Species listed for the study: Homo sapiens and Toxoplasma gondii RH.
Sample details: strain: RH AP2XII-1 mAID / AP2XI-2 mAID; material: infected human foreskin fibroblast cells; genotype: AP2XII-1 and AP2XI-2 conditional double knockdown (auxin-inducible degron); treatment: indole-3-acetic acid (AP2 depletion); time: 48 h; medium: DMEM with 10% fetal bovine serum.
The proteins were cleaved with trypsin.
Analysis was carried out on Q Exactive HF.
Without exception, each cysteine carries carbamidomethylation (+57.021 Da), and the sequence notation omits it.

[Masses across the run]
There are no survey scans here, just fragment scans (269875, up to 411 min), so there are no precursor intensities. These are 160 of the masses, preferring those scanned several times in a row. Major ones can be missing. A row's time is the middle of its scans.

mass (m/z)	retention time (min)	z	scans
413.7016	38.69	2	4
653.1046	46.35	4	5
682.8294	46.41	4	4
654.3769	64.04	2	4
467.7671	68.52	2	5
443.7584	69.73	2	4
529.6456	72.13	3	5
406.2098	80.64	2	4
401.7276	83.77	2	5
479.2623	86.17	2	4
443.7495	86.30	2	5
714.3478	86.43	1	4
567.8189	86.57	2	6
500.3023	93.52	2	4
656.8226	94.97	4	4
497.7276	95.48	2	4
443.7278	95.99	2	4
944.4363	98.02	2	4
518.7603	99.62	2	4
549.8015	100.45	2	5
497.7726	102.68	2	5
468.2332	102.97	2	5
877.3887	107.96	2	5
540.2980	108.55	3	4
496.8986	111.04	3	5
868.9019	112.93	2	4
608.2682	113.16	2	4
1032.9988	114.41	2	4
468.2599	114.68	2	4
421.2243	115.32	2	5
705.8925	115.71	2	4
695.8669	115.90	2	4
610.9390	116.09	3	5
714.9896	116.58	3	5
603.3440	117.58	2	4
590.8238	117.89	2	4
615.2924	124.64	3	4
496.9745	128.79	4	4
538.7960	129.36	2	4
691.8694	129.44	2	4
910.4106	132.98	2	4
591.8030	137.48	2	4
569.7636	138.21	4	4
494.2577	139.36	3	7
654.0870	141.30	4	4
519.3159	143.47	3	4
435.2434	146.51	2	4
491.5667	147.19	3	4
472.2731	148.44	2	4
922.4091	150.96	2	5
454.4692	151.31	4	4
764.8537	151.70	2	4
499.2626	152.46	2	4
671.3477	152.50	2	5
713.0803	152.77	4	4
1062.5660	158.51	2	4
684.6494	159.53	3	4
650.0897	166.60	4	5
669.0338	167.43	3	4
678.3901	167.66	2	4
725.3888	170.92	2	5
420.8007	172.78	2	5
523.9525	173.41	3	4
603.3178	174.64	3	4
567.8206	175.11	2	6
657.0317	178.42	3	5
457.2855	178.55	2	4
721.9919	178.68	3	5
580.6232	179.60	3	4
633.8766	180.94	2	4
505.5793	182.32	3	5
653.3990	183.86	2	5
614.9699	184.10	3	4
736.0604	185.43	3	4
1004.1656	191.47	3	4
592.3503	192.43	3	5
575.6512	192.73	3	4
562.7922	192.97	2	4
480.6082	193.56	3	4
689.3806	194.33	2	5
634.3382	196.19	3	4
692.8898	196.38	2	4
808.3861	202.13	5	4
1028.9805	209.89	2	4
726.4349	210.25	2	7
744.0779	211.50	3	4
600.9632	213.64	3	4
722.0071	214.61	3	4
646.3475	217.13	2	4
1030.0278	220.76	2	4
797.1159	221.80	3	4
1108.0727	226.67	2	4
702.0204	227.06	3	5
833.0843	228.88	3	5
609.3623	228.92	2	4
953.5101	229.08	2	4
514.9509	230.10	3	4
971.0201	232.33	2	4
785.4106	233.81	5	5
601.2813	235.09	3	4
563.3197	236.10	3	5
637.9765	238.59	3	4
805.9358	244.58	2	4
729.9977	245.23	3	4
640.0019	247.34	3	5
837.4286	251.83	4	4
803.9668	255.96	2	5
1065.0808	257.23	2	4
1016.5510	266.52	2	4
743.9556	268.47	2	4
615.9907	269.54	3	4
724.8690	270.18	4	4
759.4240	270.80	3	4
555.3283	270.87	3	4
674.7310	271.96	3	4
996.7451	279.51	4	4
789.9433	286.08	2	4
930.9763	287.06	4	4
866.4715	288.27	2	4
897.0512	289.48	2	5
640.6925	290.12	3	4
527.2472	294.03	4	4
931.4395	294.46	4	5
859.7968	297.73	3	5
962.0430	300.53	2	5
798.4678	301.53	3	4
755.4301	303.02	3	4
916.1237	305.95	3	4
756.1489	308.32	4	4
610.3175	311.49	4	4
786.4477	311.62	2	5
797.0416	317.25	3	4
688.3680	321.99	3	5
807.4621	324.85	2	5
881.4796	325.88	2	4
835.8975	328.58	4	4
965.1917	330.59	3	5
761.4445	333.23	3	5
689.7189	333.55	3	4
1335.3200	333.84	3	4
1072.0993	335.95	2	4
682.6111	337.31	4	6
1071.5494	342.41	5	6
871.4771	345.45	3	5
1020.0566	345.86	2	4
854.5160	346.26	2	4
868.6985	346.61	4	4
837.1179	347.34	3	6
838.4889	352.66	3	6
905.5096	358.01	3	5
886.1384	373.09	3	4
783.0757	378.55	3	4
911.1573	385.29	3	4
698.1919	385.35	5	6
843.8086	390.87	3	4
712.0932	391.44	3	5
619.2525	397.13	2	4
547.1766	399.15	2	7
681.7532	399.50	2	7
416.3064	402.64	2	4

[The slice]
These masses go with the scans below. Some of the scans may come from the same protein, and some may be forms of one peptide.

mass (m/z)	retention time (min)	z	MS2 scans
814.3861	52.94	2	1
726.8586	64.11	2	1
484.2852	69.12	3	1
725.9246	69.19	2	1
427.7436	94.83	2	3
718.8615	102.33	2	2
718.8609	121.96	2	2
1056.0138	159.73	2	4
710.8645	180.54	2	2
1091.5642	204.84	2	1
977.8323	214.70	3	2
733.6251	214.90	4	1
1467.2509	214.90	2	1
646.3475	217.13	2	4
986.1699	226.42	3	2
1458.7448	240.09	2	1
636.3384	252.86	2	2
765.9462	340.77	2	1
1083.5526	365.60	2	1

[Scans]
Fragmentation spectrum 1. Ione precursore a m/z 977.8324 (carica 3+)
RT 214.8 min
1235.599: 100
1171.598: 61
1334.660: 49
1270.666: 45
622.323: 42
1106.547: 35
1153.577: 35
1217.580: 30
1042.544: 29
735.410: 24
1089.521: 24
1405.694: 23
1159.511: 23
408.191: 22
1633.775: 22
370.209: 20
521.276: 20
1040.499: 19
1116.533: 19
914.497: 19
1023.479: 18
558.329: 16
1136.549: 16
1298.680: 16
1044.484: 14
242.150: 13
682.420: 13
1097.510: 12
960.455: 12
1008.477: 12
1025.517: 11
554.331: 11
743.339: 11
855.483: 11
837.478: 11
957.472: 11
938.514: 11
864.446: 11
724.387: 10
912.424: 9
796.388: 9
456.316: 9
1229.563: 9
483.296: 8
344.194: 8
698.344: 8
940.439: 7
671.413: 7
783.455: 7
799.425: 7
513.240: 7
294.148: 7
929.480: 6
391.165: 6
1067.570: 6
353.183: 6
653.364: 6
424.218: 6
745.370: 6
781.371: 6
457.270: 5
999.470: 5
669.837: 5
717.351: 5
Interpretation: LQQLASTLTENVNNAVEQNELTLNM(+15.99)K (prob. 99%)
Protein: Eukaryotic translation initiation factor 3 subunit C (BN1205_013330, A0A0F7UU03, Toxoplasma gondii)
Fragment matches:
  242.150 b2+
  294.148 y2+
  344.194 y3-CH4SO+
  353.183 b3-NH3+
  370.209 b3+
  391.165 y3-NH3+
  408.191 y3+
  424.218 y7-NH3++
  483.296 b4+
  521.276 y4+
  554.331 b5+
  558.329 y5-CH4SO+
  622.323 y5+
  671.413 y6-CH4SO+
  724.387 b7-H2O+
  735.410 y6+
  837.478 b8-H2O+
  855.483 b8+
  864.446 y7+
  914.497 y8-CH4SO+
  938.514 b9-H2O+
  1067.570 b10-H2O+
  1089.521 y9-NH3+
  1106.547 y9+
  1171.598 y10-CH4SO+
  1217.580 y10-H2O+
  1235.599 y10+
  1270.666 y11-CH4SO+
  1298.680 b12+
  1334.660 y11+
  1405.694 y12+
  1633.775 y14+

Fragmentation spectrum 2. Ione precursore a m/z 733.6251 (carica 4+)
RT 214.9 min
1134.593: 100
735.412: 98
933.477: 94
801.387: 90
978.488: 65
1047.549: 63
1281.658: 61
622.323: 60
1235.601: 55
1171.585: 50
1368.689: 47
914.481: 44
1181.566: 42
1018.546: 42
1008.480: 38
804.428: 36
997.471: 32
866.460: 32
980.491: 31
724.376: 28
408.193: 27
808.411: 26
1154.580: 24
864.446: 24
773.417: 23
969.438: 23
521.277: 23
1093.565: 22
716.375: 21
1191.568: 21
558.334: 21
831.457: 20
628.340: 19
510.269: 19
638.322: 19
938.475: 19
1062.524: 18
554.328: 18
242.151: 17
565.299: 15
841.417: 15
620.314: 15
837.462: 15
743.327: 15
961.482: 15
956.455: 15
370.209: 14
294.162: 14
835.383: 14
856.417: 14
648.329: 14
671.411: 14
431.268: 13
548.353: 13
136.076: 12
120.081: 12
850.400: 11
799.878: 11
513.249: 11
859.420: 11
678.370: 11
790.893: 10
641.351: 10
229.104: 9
The same neutral mass as scan 1, at another charge and at about the same time. Recurring here: that scan's b3+, b5+, y3+, y4+, y5+, y6+, y7+ and y10+.
Interpretation: LQQLASTLTENVNNAVEQNELTLNM(+15.99)K (prob. 90%)
Protein: Eukaryotic translation initiation factor 3 subunit C (BN1205_013330, A0A0F7UU03, Toxoplasma gondii)
Fragment matches:
  242.151 b2+
  370.209 b3+
  408.193 y3+
  521.277 y4+
  554.328 b5+
  622.323 y5+
  641.351 b6+
  671.411 y6-CH4SO+
  735.412 y6+
  864.446 y7+
  961.482 y8-NH3+
  978.488 y8+
  1235.601 y10+
  1281.658 y23++

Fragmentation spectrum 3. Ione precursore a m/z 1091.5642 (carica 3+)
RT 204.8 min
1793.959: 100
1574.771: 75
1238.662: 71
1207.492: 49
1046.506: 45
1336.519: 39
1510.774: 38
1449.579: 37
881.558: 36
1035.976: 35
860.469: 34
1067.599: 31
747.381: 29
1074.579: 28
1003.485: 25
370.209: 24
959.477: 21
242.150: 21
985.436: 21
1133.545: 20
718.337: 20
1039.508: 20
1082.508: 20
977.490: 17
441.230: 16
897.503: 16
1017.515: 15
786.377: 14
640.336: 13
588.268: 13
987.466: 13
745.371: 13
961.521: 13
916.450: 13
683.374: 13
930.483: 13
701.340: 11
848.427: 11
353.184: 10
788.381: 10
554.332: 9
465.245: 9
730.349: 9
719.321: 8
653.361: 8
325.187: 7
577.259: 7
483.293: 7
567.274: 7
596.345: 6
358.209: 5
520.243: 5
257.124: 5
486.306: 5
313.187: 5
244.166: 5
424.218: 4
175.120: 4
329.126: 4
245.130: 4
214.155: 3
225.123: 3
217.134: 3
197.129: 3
Interpretation: LQQLASTLTENVNNAVEQNELTLNM(+15.99)KNPK selected as M+2 (prob. 75%); or LQQLASTLTENVNN(+0.98)AVEQNELTLNM(+15.99)KNPK selected as M+1 (prob. 5%)
The extra dalton could be deamidation or an isotope peak.
Protein: Eukaryotic translation initiation factor 3 subunit C (BN1205_013330, A0A0F7UU03, Toxoplasma gondii), if the peptide is right
Fragment matches (top candidate):
  214.155 a2+
  225.123 b2-NH3+
  242.150 b2+
  244.166 y2+
  313.187 int QLA
  353.184 b3-NH3+
  358.209 y3+
  370.209 b3+
  483.293 b4+
  486.306 y4+
  554.332 b5+
  730.349 y6-NH3+
  747.381 y6+
  860.469 y7+
  961.521 y8+
  1574.771 y13+

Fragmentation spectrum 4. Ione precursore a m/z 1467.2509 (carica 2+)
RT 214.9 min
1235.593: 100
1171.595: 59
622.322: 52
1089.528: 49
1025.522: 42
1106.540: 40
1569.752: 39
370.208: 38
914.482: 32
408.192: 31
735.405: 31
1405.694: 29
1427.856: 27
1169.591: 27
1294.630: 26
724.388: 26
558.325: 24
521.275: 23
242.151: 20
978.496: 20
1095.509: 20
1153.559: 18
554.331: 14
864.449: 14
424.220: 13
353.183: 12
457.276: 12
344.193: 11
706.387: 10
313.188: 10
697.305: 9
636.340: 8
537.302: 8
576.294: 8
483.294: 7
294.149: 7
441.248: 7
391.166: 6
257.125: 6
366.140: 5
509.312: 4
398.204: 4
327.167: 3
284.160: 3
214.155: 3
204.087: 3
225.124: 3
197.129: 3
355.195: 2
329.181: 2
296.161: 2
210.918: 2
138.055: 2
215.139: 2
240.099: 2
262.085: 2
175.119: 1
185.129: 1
Interpretation: LQQLASTLTENVNNAVEQNELTLNM(+15.99)K selected as M+2 (prob. 90%); or LQQLASTLTENVNN(+0.98)AVEQNELTLNM(+15.99)K selected as M+1 (prob. 5%)
The extra dalton could be deamidation or an isotope peak.
Protein: Eukaryotic translation initiation factor 3 subunit C (BN1205_013330, A0A0F7UU03, Toxoplasma gondii)
Fragment matches (top candidate):
  185.129 int LA
  197.129 int TL-H2O
  214.155 a2+
  215.139 int TL
  225.124 b2-NH3+
  242.151 b2+
  257.125 int QQ
  262.085 int NM(+15.99)
  294.149 y2+
  313.188 int QLA
  329.181 int TLN
  344.193 y3-CH4SO+
  353.183 b3-NH3+
  370.208 b3+
  391.166 y3-NH3+
  408.192 y3+
  441.248 int QQLA
  457.276 y4-CH4SO+
  483.294 b4+
  521.275 y4+
  537.302 b5-NH3+
  554.331 b5+
  558.325 y5-CH4SO+
  622.322 y5+
  735.405 y6+
  864.449 y7+
  978.496 y8+
  1089.528 y9-NH3+
  1106.540 y9+
  1171.595 y10-CH4SO+
  1235.593 y10+
  1405.694 y12+

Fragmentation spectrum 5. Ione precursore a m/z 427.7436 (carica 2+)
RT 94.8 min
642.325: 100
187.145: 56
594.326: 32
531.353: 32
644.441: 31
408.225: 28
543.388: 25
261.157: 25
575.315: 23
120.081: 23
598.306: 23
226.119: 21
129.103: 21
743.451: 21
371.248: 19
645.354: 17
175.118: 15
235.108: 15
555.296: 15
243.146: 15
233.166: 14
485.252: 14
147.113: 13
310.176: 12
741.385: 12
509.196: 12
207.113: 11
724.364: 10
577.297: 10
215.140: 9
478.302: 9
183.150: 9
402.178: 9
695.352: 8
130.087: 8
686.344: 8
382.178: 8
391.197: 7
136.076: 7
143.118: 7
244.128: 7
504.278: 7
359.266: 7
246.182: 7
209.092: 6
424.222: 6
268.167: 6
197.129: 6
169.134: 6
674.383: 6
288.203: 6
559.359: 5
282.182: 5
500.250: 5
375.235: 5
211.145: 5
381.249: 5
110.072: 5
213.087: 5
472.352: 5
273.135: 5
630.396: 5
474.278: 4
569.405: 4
Interpretation: LFLGYNK (prob. 90%); or IFGINKY (prob. 10%)
More than one sequence is compatible with the scan.
Protein: Leucine-rich repeat-containing protein 9 (LRRC9, Q6ZRR7, Homo sapiens)
Fragment matches (top candidate):
  120.081 imm. F
  129.103 y1-H2O+
  130.087 y1-NH3+
  136.076 imm. Y
  147.113 y1+
  233.166 a2+
  243.146 b2-H2O+
  244.128 y2-NH3+
  261.157 b2+
  424.222 y3+
  577.297 y5-NH3+
  594.326 b5+
  724.364 y6-NH3+
  741.385 y6+

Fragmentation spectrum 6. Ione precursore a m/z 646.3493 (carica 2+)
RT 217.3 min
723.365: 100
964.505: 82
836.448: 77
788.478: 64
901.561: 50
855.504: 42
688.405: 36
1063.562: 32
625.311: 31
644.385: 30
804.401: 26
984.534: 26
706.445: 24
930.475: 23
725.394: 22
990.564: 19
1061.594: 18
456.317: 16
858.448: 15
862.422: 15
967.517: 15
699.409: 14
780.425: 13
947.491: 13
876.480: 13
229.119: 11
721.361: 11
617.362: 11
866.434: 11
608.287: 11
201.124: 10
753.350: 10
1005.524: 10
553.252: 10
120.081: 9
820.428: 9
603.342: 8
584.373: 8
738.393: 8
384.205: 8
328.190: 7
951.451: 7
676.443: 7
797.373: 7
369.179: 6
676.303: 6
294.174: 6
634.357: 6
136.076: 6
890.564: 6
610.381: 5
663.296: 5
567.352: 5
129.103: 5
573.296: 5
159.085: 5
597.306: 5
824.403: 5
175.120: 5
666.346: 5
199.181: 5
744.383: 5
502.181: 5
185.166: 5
Interpretation: DLVQLGLCAFR (prob. 99%)
Protein: Eukaryotic translation initiation factor 3 subunit C (BN1205_013330, A0A0F7UU03, Toxoplasma gondii)
Fragment matches:
  120.081 imm. F
  175.120 y1+
  201.124 a2+
  229.119 b2+
  328.190 b3+
  553.252 y4+
  666.346 y5+
  723.365 y6+
  836.448 y7+
  947.491 y8-NH3+
  964.505 y8+
  1063.562 y9+

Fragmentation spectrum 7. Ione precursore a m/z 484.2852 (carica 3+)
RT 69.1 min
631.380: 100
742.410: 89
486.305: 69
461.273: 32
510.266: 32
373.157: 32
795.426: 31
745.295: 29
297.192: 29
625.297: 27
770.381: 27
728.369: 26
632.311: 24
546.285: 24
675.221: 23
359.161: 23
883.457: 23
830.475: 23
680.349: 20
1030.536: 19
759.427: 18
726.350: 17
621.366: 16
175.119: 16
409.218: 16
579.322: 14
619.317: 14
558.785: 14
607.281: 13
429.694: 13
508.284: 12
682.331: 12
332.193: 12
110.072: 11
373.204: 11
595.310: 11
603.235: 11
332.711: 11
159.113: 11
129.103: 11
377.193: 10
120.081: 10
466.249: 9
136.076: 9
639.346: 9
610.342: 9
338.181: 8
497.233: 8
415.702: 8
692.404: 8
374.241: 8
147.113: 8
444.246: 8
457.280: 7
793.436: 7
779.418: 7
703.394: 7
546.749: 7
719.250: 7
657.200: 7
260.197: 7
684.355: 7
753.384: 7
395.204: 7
Interpretation: HKELLAQGLSNLK (prob. 99%)
Protein: Eukaryotic translation initiation factor 3 subunit C (BN1205_013330, A0A0F7UU03, Toxoplasma gondii)
Fragment matches:
  110.072 imm. H
  129.103 y1-H2O+
  147.113 y1+
  260.197 y2+
  374.241 y3+
  377.193 b3-H2O+
  395.204 b3+
  444.246 y4-NH3+
  461.273 y4+
  508.284 b4+
  621.366 b5+
  631.380 y6+
  692.404 b6+
  742.410 y7-NH3+
  759.427 y7+
  830.475 y8+

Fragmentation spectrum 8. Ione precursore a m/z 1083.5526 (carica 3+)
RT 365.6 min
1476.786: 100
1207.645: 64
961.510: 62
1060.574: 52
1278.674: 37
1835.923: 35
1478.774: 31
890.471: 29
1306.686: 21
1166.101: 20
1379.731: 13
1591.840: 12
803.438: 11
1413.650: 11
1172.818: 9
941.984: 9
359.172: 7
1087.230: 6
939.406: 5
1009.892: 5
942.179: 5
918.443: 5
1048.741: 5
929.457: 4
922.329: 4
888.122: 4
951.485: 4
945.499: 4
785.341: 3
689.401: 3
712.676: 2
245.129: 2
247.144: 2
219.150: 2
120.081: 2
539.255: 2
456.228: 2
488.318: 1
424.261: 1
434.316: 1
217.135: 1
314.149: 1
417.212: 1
Interpretation: LDPATGSLYTSEKLDHEAVHQHTLTVMVR (prob. 60%)
Protein: Protocadherin Fat 1 (FAT1, Q14517, Homo sapiens), if the peptide is right
Fragment matches:
  918.443 b9+
  929.457 b17++
  1166.101 y20++
  1476.786 b14+

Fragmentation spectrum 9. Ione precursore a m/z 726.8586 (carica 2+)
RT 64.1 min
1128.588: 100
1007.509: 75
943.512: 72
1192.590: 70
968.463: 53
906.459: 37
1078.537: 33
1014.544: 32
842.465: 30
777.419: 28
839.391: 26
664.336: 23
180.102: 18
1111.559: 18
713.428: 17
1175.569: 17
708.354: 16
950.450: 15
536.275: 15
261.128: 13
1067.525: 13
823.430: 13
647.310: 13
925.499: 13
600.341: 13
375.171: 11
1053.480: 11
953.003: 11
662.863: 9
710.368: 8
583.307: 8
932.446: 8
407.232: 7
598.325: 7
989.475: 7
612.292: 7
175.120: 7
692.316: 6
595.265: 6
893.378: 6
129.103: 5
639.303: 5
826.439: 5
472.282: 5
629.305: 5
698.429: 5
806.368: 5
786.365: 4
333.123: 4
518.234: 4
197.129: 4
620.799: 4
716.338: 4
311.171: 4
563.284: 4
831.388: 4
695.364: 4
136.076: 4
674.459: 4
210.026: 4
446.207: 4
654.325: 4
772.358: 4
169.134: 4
Interpretation: LM(+15.99)NATEIQEM(+15.99)LK (prob. 99%)
Protein: Eukaryotic translation initiation factor 3 subunit C (BN1205_013330, A0A0F7UU03, Toxoplasma gondii)
Fragment matches:
  129.103 y1-H2O+
  197.129 b2-CH4SO+
  261.128 b2+
  311.171 b3-CH4SO+
  333.123 int M(+15.99)NA
  375.171 b3+
  407.232 y3+
  446.207 b4+
  536.275 y4+
  647.310 y5-NH3+
  664.336 y5+
  772.358 b7-NH3+
  777.419 y6+
  842.465 y7-CH4SO+
  906.459 y7+
  943.512 y8-CH4SO+
  1007.509 y8+
  1014.544 y9-CH4SO+
  1078.537 y9+
  1128.588 y10-CH4SO+
  1175.569 y10-NH3+
  1192.590 y10+

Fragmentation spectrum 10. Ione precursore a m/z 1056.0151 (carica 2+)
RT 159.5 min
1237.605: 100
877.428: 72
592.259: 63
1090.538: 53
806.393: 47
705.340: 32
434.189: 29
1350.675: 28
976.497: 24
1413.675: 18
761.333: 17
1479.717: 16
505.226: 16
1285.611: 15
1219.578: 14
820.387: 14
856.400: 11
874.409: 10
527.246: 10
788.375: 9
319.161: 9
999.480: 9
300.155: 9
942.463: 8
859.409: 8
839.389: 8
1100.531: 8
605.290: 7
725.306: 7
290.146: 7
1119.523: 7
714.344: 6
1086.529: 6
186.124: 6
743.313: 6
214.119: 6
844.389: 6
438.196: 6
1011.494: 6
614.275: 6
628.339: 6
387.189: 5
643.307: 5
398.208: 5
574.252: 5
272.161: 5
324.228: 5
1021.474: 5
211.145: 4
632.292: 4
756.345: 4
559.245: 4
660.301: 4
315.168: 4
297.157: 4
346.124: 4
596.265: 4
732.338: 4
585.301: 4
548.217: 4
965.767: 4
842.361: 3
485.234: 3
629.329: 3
Interpretation: no peptide assigned

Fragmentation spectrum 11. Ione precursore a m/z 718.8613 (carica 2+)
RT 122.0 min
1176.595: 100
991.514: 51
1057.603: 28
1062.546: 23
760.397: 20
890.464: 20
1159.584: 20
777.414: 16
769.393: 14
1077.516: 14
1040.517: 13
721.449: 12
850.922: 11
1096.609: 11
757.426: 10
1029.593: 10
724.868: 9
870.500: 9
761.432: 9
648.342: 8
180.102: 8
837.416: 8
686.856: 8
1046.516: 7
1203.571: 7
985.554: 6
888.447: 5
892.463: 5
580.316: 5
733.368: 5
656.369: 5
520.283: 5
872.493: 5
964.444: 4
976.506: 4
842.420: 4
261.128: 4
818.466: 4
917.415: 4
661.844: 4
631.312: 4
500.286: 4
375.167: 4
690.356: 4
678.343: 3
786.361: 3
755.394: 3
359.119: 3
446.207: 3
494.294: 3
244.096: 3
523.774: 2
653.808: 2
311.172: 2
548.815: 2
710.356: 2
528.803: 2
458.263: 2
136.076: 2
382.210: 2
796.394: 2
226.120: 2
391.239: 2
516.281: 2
Relative to scan 9, this peptide measures about 15.99 Da lighter. Shared peaks include scan 9's b2+, b3+ and b4+. Moved by the same mass: that scan's y3+ to 391.239, y4+ to 520.283, y5+ to 648.342, y6+ to 761.432, y7+ to 890.464.
Interpretation: LM(+15.99)NATEIQEMLK (prob. 99%)
Protein: Eukaryotic translation initiation factor 3 subunit C (BN1205_013330, A0A0F7UU03, Toxoplasma gondii)
Fragment matches:
  261.128 b2+
  311.172 b3-CH4SO+
  375.167 b3+
  382.210 b4-CH4SO+
  391.239 y3+
  446.207 b4+
  520.283 y4+
  631.312 y5-NH3+
  648.342 y5+
  653.808 y11-NH3++
  710.356 parent-NH3++
  761.432 y6+
  890.464 y7+
  991.514 y8+
  1062.546 y9+
  1159.584 y10-NH3+
  1176.595 y10+
Further peaks fit a co-eluting peptide: HLVRPDVPAAPQLTGVPLDR (3+), giving y4+ 500.286, y7+ 757.426, y8+ 870.500, b9+ 985.554

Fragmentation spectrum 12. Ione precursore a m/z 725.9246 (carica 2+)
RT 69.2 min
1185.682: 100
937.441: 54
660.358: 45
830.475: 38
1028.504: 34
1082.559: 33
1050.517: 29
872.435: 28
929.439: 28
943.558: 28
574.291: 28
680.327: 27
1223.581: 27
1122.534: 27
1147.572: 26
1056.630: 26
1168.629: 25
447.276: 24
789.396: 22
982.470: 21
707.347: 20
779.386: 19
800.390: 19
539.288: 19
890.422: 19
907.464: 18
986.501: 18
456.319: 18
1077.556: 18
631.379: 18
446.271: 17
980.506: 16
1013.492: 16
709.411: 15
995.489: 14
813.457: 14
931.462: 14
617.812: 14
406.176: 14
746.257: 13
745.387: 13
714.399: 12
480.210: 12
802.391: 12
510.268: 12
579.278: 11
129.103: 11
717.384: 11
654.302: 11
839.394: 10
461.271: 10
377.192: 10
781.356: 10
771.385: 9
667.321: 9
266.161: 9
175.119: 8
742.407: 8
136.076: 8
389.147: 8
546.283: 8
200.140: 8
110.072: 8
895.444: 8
Same neutral mass as scan 7, in a different charge state and at about the same time. The peaks in common include that scan's y4+, y6+ and y8+.
Interpretation: HKELLAQGLSNLK (prob. 99%)
Protein: Eukaryotic translation initiation factor 3 subunit C (BN1205_013330, A0A0F7UU03, Toxoplasma gondii)
Fragment matches:
  110.072 imm. H
  129.103 y1-H2O+
  266.161 b2+
  377.192 b3-H2O+
  461.271 y4+
  631.379 y6+
  742.407 y7-NH3+
  813.457 y8-NH3+
  830.475 y8+
  943.558 y9+
  1185.682 y11+

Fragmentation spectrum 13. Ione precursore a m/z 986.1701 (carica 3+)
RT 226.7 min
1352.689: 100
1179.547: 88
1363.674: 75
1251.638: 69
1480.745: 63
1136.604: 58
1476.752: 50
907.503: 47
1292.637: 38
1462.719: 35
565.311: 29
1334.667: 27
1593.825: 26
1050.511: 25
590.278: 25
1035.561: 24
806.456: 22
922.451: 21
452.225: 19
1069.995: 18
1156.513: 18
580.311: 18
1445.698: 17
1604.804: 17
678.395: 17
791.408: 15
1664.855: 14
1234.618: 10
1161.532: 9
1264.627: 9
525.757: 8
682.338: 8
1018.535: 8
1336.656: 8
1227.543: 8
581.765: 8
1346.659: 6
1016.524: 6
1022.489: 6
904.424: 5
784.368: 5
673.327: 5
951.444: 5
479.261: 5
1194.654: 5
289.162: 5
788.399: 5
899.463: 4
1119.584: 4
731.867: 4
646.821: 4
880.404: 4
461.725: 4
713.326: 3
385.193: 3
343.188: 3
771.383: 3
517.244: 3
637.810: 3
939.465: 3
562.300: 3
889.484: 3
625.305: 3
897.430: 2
Interpretation: DLLHTPNMQELALQTDTQTQILYNR (prob. 99%)
Protein: Eukaryotic translation initiation factor 3 subunit C (BN1205_013330, A0A0F7UU03, Toxoplasma gondii)
Fragment matches:
  289.162 y2+
  452.225 y3+
  461.725 b8++
  479.261 b4+
  517.244 b9-NH3++
  525.757 b9++
  562.300 b5-H2O+
  565.311 y4+
  580.311 b5+
  581.765 b10-NH3++
  590.278 b10++
  637.810 b11-H2O++
  646.821 b11++
  673.327 b12-H2O++
  678.395 y5+
  682.338 b12++
  713.326 int PNMQEL
  731.867 y12-H2O++
  791.408 b7+
  806.456 y6+
  889.484 y15++
  904.424 b8-H2O+
  907.503 y7+
  922.451 b8+
  1018.535 y8-NH3+
  1035.561 y8+
  1050.511 b9+
  1119.584 y9-NH3+
  1136.604 y9+
  1161.532 b10-H2O+
  1179.547 b10+
  1234.618 y10-NH3+
  1251.638 y10+
  1292.637 b11+
  1334.667 b23++
  1346.659 b12-NH3+
  1352.689 y11+
  1363.674 b12+
  1462.719 y12-H2O+
  1476.752 b13+
  1480.745 y12+
  1593.825 y13+
  1604.804 b14+
  1664.855 y14+

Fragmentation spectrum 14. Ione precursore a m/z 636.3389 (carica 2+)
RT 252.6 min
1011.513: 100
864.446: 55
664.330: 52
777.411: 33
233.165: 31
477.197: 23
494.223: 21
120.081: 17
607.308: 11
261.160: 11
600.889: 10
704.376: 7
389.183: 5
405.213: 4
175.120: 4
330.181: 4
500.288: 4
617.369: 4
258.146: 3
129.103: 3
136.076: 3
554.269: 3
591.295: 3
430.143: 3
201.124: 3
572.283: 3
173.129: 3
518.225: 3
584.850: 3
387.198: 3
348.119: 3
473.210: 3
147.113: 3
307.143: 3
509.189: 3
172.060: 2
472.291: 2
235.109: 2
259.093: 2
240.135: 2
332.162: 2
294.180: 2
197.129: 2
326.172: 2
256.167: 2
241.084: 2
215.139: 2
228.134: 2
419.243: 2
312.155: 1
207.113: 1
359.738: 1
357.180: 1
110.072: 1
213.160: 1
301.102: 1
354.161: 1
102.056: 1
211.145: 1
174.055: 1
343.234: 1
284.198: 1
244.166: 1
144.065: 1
Interpretation: FIFSLGIW(+31.99)EK (prob. 90%)
Protein: Eukaryotic translation initiation factor 3 subunit C (BN1205_013330, A0A0F7UU03, Toxoplasma gondii)
Fragment matches:
  102.056 imm. E
  120.081 imm. F
  129.103 y1-H2O+
  147.113 y1+
  173.129 int SL-CO
  201.124 int SL
  207.113 int FS-CO
  233.165 a2+
  235.109 int FS
  258.146 y2-H2O+
  261.160 b2+
  284.198 int LGI
  332.162 int IW(+31.99)
  348.119 int W(+31.99)E
  389.183 int GIW(+31.99)
  405.213 int FSLG
  477.197 y3-NH3+
  494.223 y3+
  518.225 int GIW(+31.99)E
  607.308 y4+
  664.330 y5+
  777.411 y6+
  864.446 y7+
  1011.513 y8+

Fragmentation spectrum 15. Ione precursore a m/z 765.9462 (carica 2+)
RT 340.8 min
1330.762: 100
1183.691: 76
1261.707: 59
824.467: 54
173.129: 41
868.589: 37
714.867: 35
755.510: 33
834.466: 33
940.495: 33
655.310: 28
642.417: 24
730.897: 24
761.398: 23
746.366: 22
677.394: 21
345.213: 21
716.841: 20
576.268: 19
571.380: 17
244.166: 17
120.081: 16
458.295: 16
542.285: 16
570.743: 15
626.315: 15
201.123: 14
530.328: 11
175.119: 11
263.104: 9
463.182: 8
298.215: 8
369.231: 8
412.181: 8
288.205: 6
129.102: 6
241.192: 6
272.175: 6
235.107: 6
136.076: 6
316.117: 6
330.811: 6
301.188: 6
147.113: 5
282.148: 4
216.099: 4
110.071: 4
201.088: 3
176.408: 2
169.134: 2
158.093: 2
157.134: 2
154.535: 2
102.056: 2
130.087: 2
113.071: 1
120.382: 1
Interpretation: TVFDEAIIAILTPK (prob. 99%)
Protein: Rho-related GTP-binding protein RhoQ (RHOQ, P17081, Homo sapiens)
Fragment matches:
  102.056 imm. E
  120.081 imm. F
  129.102 y1-H2O+
  130.087 y1-NH3+
  147.113 y1+
  173.129 a2+
  201.088 int EA
  201.123 b2+
  235.107 int FD-CO
  244.166 y2+
  263.104 int FD
  316.117 int DEA
  345.213 y3+
  458.295 y4+
  463.182 int FDEA
  571.380 y5+
  642.417 y6+
  755.510 y7+
  868.589 y8+
  1183.691 y11+
  1330.762 y12+

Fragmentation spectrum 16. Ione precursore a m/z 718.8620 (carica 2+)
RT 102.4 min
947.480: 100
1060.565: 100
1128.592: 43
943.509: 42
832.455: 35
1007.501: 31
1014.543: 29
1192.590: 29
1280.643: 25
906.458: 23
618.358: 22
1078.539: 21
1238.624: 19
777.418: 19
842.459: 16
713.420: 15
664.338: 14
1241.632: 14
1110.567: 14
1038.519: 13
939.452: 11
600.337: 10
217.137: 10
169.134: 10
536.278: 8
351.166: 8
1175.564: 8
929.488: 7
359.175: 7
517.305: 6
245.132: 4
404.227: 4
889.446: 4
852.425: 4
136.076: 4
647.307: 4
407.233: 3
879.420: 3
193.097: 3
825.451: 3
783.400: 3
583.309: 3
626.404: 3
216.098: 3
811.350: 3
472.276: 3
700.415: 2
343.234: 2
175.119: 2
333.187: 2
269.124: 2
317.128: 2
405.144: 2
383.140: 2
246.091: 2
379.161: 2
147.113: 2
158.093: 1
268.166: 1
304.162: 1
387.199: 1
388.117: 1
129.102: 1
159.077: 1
Against scan 9, this peptide measures about 15.99 Da lighter. Shared peaks include scan 9's y3+, y4+, y5+, y6+, y7+, y8+, y9+ and y10+. Moved by the same mass: that scan's b2+ to 245.132, b3+ to 359.175.
Interpretation: LMNATEIQEM(+15.99)LK (prob. 99%)
Protein: Eukaryotic translation initiation factor 3 subunit C (BN1205_013330, A0A0F7UU03, Toxoplasma gondii)
Fragment matches:
  129.102 y1-H2O+
  147.113 y1+
  217.137 a2+
  245.132 b2+
  317.128 int MNA
  343.234 y3-CH4SO+
  359.175 b3+
  405.144 int QEM(+15.99)
  407.233 y3+
  472.276 y4-CH4SO+
  536.278 y4+
  600.337 y5-CH4SO+
  647.307 y5-NH3+
  664.338 y5+
  713.420 y6-CH4SO+
  777.418 y6+
  842.459 y7-CH4SO+
  906.458 y7+
  943.509 y8-CH4SO+
  1007.501 y8+
  1014.543 y9-CH4SO+
  1078.539 y9+
  1128.592 y10-CH4SO+
  1175.564 y10-NH3+
  1192.590 y10+

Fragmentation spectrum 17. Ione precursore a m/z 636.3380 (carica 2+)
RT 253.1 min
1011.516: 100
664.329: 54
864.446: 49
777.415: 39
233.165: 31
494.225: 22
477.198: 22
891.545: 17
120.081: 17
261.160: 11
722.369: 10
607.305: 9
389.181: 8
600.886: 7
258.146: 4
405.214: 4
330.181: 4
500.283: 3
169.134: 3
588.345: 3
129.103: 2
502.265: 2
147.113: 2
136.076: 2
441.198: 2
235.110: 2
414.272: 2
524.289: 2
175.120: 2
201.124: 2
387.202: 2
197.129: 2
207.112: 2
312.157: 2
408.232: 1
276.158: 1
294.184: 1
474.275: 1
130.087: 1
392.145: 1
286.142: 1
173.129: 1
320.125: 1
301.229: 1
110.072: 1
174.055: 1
Same precursor as scan 14. Shared peaks include scan 14's b2+, y1+, y3+, y4+, y5+, y6+, y7+ and y8+.
Interpretation: FIFSLGIW(+31.99)EK (prob. 90%)
Protein: Eukaryotic translation initiation factor 3 subunit C (BN1205_013330, A0A0F7UU03, Toxoplasma gondii)
Fragment matches:
  120.081 imm. F
  129.103 y1-H2O+
  130.087 y1-NH3+
  147.113 y1+
  173.129 int SL-CO
  201.124 int SL
  207.112 int FS-CO
  233.165 a2+
  235.110 int FS
  258.146 y2-H2O+
  261.160 b2+
  276.158 y2+
  389.181 int GIW(+31.99)
  405.214 int FSLG
  408.232 b3+
  477.198 y3-NH3+
  494.225 y3+
  502.265 int LGIW(+31.99)
  607.305 y4+
  664.329 y5+
  777.415 y6+
  864.446 y7+
  1011.516 y8+

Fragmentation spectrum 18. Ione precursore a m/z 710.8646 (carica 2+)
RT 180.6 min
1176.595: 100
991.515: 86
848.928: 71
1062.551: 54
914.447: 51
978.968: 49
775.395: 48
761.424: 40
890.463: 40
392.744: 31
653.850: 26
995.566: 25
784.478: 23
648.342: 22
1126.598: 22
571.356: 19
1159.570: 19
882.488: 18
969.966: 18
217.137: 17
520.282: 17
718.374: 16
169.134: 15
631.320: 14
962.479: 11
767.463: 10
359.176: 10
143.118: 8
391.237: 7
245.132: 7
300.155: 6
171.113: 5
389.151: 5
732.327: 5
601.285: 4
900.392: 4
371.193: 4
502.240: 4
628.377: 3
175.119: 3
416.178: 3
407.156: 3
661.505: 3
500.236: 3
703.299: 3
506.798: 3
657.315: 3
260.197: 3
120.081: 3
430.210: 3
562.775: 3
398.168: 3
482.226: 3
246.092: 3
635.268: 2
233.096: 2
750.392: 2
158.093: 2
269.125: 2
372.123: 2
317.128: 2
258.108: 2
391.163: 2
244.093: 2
Relative to scan 11, this peptide measures about 15.99 Da lighter. The peaks in common include scan 11's y3+, y4+, y5+, y6+, y7+, y8+, y9+ and y10+. Shifted by that mass: scan 11's b2+ to 245.132, b3+ to 359.176, b4+ to 430.210.
Interpretation: LMNATEIQEMLK (prob. 99%)
Protein: Eukaryotic translation initiation factor 3 subunit C (BN1205_013330, A0A0F7UU03, Toxoplasma gondii)
Fragment matches:
  217.137 a2+
  245.132 b2+
  246.092 int MN
  258.108 int QE
  260.197 y2+
  317.128 int MNA
  359.176 b3+
  371.193 int EIQ
  389.151 int QEM
  391.237 y3+
  416.178 int NATE
  430.210 b4+
  500.236 int EIQE
  520.282 y4+
  648.342 y5+
  761.424 y6+
  890.463 y7+
  991.515 y8+
  1062.551 y9+
  1159.570 y10-NH3+
  1176.595 y10+

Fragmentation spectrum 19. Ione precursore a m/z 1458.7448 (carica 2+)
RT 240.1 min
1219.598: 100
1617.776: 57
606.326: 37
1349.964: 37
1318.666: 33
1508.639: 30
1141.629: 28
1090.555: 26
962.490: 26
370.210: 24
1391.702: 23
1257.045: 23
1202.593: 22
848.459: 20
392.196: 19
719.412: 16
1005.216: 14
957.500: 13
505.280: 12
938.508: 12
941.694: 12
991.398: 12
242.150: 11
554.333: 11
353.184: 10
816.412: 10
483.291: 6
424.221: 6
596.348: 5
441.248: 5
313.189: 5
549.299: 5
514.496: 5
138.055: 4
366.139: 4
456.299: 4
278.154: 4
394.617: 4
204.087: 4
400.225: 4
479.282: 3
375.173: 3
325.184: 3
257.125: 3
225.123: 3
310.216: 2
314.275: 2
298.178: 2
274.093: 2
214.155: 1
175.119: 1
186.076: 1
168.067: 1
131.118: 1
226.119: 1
Interpretation: LQQLASTLTENVNNAVEQNELTLNMK selected as M+1 (prob. 90%); or LQQLASTLTEN(+0.98)VNNAVEQNELTLNMK (prob. 10%)
The extra dalton could be deamidation or an isotope peak.
Protein: Eukaryotic translation initiation factor 3 subunit C (BN1205_013330, A0A0F7UU03, Toxoplasma gondii)
Fragment matches (top candidate):
  214.155 a2+
  225.123 b2-NH3+
  242.150 b2+
  257.125 int QQ
  278.154 y2+
  313.189 int QLA
  353.184 b3-NH3+
  370.210 b3+
  375.173 y3-NH3+
  392.196 y3+
  441.248 int QQLA
  483.291 b4+
  505.280 y4+
  554.333 b5+
  606.326 y5+
  719.412 y6+
  848.459 y7+
  962.490 y8+
  1090.555 y9+
  1219.598 y10+
  1318.666 y11+
  1617.776 y14+

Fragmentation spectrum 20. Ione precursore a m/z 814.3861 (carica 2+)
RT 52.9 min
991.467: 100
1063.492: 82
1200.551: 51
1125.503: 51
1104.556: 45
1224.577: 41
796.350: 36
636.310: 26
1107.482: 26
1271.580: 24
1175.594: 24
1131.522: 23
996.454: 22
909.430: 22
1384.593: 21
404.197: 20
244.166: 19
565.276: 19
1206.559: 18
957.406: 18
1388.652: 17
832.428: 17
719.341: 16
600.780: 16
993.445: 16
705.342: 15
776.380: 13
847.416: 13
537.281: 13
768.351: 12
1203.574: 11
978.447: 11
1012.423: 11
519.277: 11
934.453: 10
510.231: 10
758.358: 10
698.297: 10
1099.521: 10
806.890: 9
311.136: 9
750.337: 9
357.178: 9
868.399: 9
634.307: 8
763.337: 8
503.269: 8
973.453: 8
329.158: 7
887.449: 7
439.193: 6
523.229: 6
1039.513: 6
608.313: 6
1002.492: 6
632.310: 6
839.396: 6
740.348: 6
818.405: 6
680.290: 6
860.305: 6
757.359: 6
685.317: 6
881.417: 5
Interpretation: INEAHACLSEVCPK (prob. 99%)
Protein: Eukaryotic translation initiation factor 3 subunit C (BN1205_013330, A0A0F7UU03, Toxoplasma gondii)
Fragment matches:
  244.166 y2+
  357.178 b3+
  404.197 y3+
  503.269 y4+
  537.281 a5+
  565.276 b5+
  600.780 y10++
  608.313 a6+
  632.310 y5+
  636.310 b6+
  719.341 y6+
  768.351 a7+
  796.350 b7+
  832.428 y7+
  909.430 b8+
  978.447 b9-H2O+
  996.454 b9+
  1063.492 y9+
  1107.482 b10-H2O+
  1125.503 b10+
  1200.551 y10+
  1206.559 b11-H2O+
  1224.577 b11+
  1271.580 y11+
  1384.593 b12+

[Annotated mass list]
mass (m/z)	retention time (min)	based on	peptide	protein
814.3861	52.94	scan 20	INEAHACLSEVCPK	Eukaryotic translation initiation factor 3 subunit C (A0A0F7UU03)
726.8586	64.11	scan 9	LM(+15.99)NATEIQEM(+15.99)LK	Eukaryotic translation initiation factor 3 subunit C (A0A0F7UU03)
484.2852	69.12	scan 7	HKELLAQGLSNLK	Eukaryotic translation initiation factor 3 subunit C (A0A0F7UU03)
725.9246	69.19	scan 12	HKELLAQGLSNLK	Eukaryotic translation initiation factor 3 subunit C (A0A0F7UU03)
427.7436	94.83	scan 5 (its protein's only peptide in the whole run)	LFLGYNK	LRRC9 (rests on one peptide)
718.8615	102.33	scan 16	LMNATEIQEM(+15.99)LK	Eukaryotic translation initiation factor 3 subunit C (A0A0F7UU03)
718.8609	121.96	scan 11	LM(+15.99)NATEIQEMLK	Eukaryotic translation initiation factor 3 subunit C (A0A0F7UU03)
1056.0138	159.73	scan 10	unlabelled	-
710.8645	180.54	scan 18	LMNATEIQEMLK	Eukaryotic translation initiation factor 3 subunit C (A0A0F7UU03)
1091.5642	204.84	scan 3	LQQLASTLTENVNNAVEQNELTLNM(+15.99)KNPK selected as M+2 (uncertain)	Eukaryotic translation initiation factor 3 subunit C (A0A0F7UU03), if the peptide is right
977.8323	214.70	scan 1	LQQLASTLTENVNNAVEQNELTLNM(+15.99)K	Eukaryotic translation initiation factor 3 subunit C (A0A0F7UU03)
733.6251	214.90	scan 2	LQQLASTLTENVNNAVEQNELTLNM(+15.99)K	Eukaryotic translation initiation factor 3 subunit C (A0A0F7UU03)
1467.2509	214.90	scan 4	LQQLASTLTENVNNAVEQNELTLNM(+15.99)K selected as M+2	Eukaryotic translation initiation factor 3 subunit C (A0A0F7UU03)
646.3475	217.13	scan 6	DLVQLGLCAFR	Eukaryotic translation initiation factor 3 subunit C (A0A0F7UU03)
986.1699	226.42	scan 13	DLLHTPNMQELALQTDTQTQILYNR	Eukaryotic translation initiation factor 3 subunit C (A0A0F7UU03)
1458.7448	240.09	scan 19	LQQLASTLTENVNNAVEQNELTLNMK selected as M+1	Eukaryotic translation initiation factor 3 subunit C (A0A0F7UU03)
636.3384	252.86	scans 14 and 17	FIFSLGIW(+31.99)EK	Eukaryotic translation initiation factor 3 subunit C (A0A0F7UU03)
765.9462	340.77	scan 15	TVFDEAIIAILTPK	RHOQ
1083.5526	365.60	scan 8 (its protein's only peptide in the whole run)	LDPATGSLYTSEKLDHEAVHQHTLTVMVR (uncertain)	FAT1, if the peptide is right (rests on one peptide)

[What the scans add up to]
- Scans 1, 2, 4, 6, 7, 9, 11, 12, 13, 14, 16, 17, 18, 19 and 20: 7 peptides of Eukaryotic translation initiation factor 3 subunit C (BN1205_013330, A0A0F7UU03, Toxoplasma gondii). These scans cover residues 587-622, 626-652, 753-774 and 846-871 of its 1104 residues. Scan 3 may belong here too.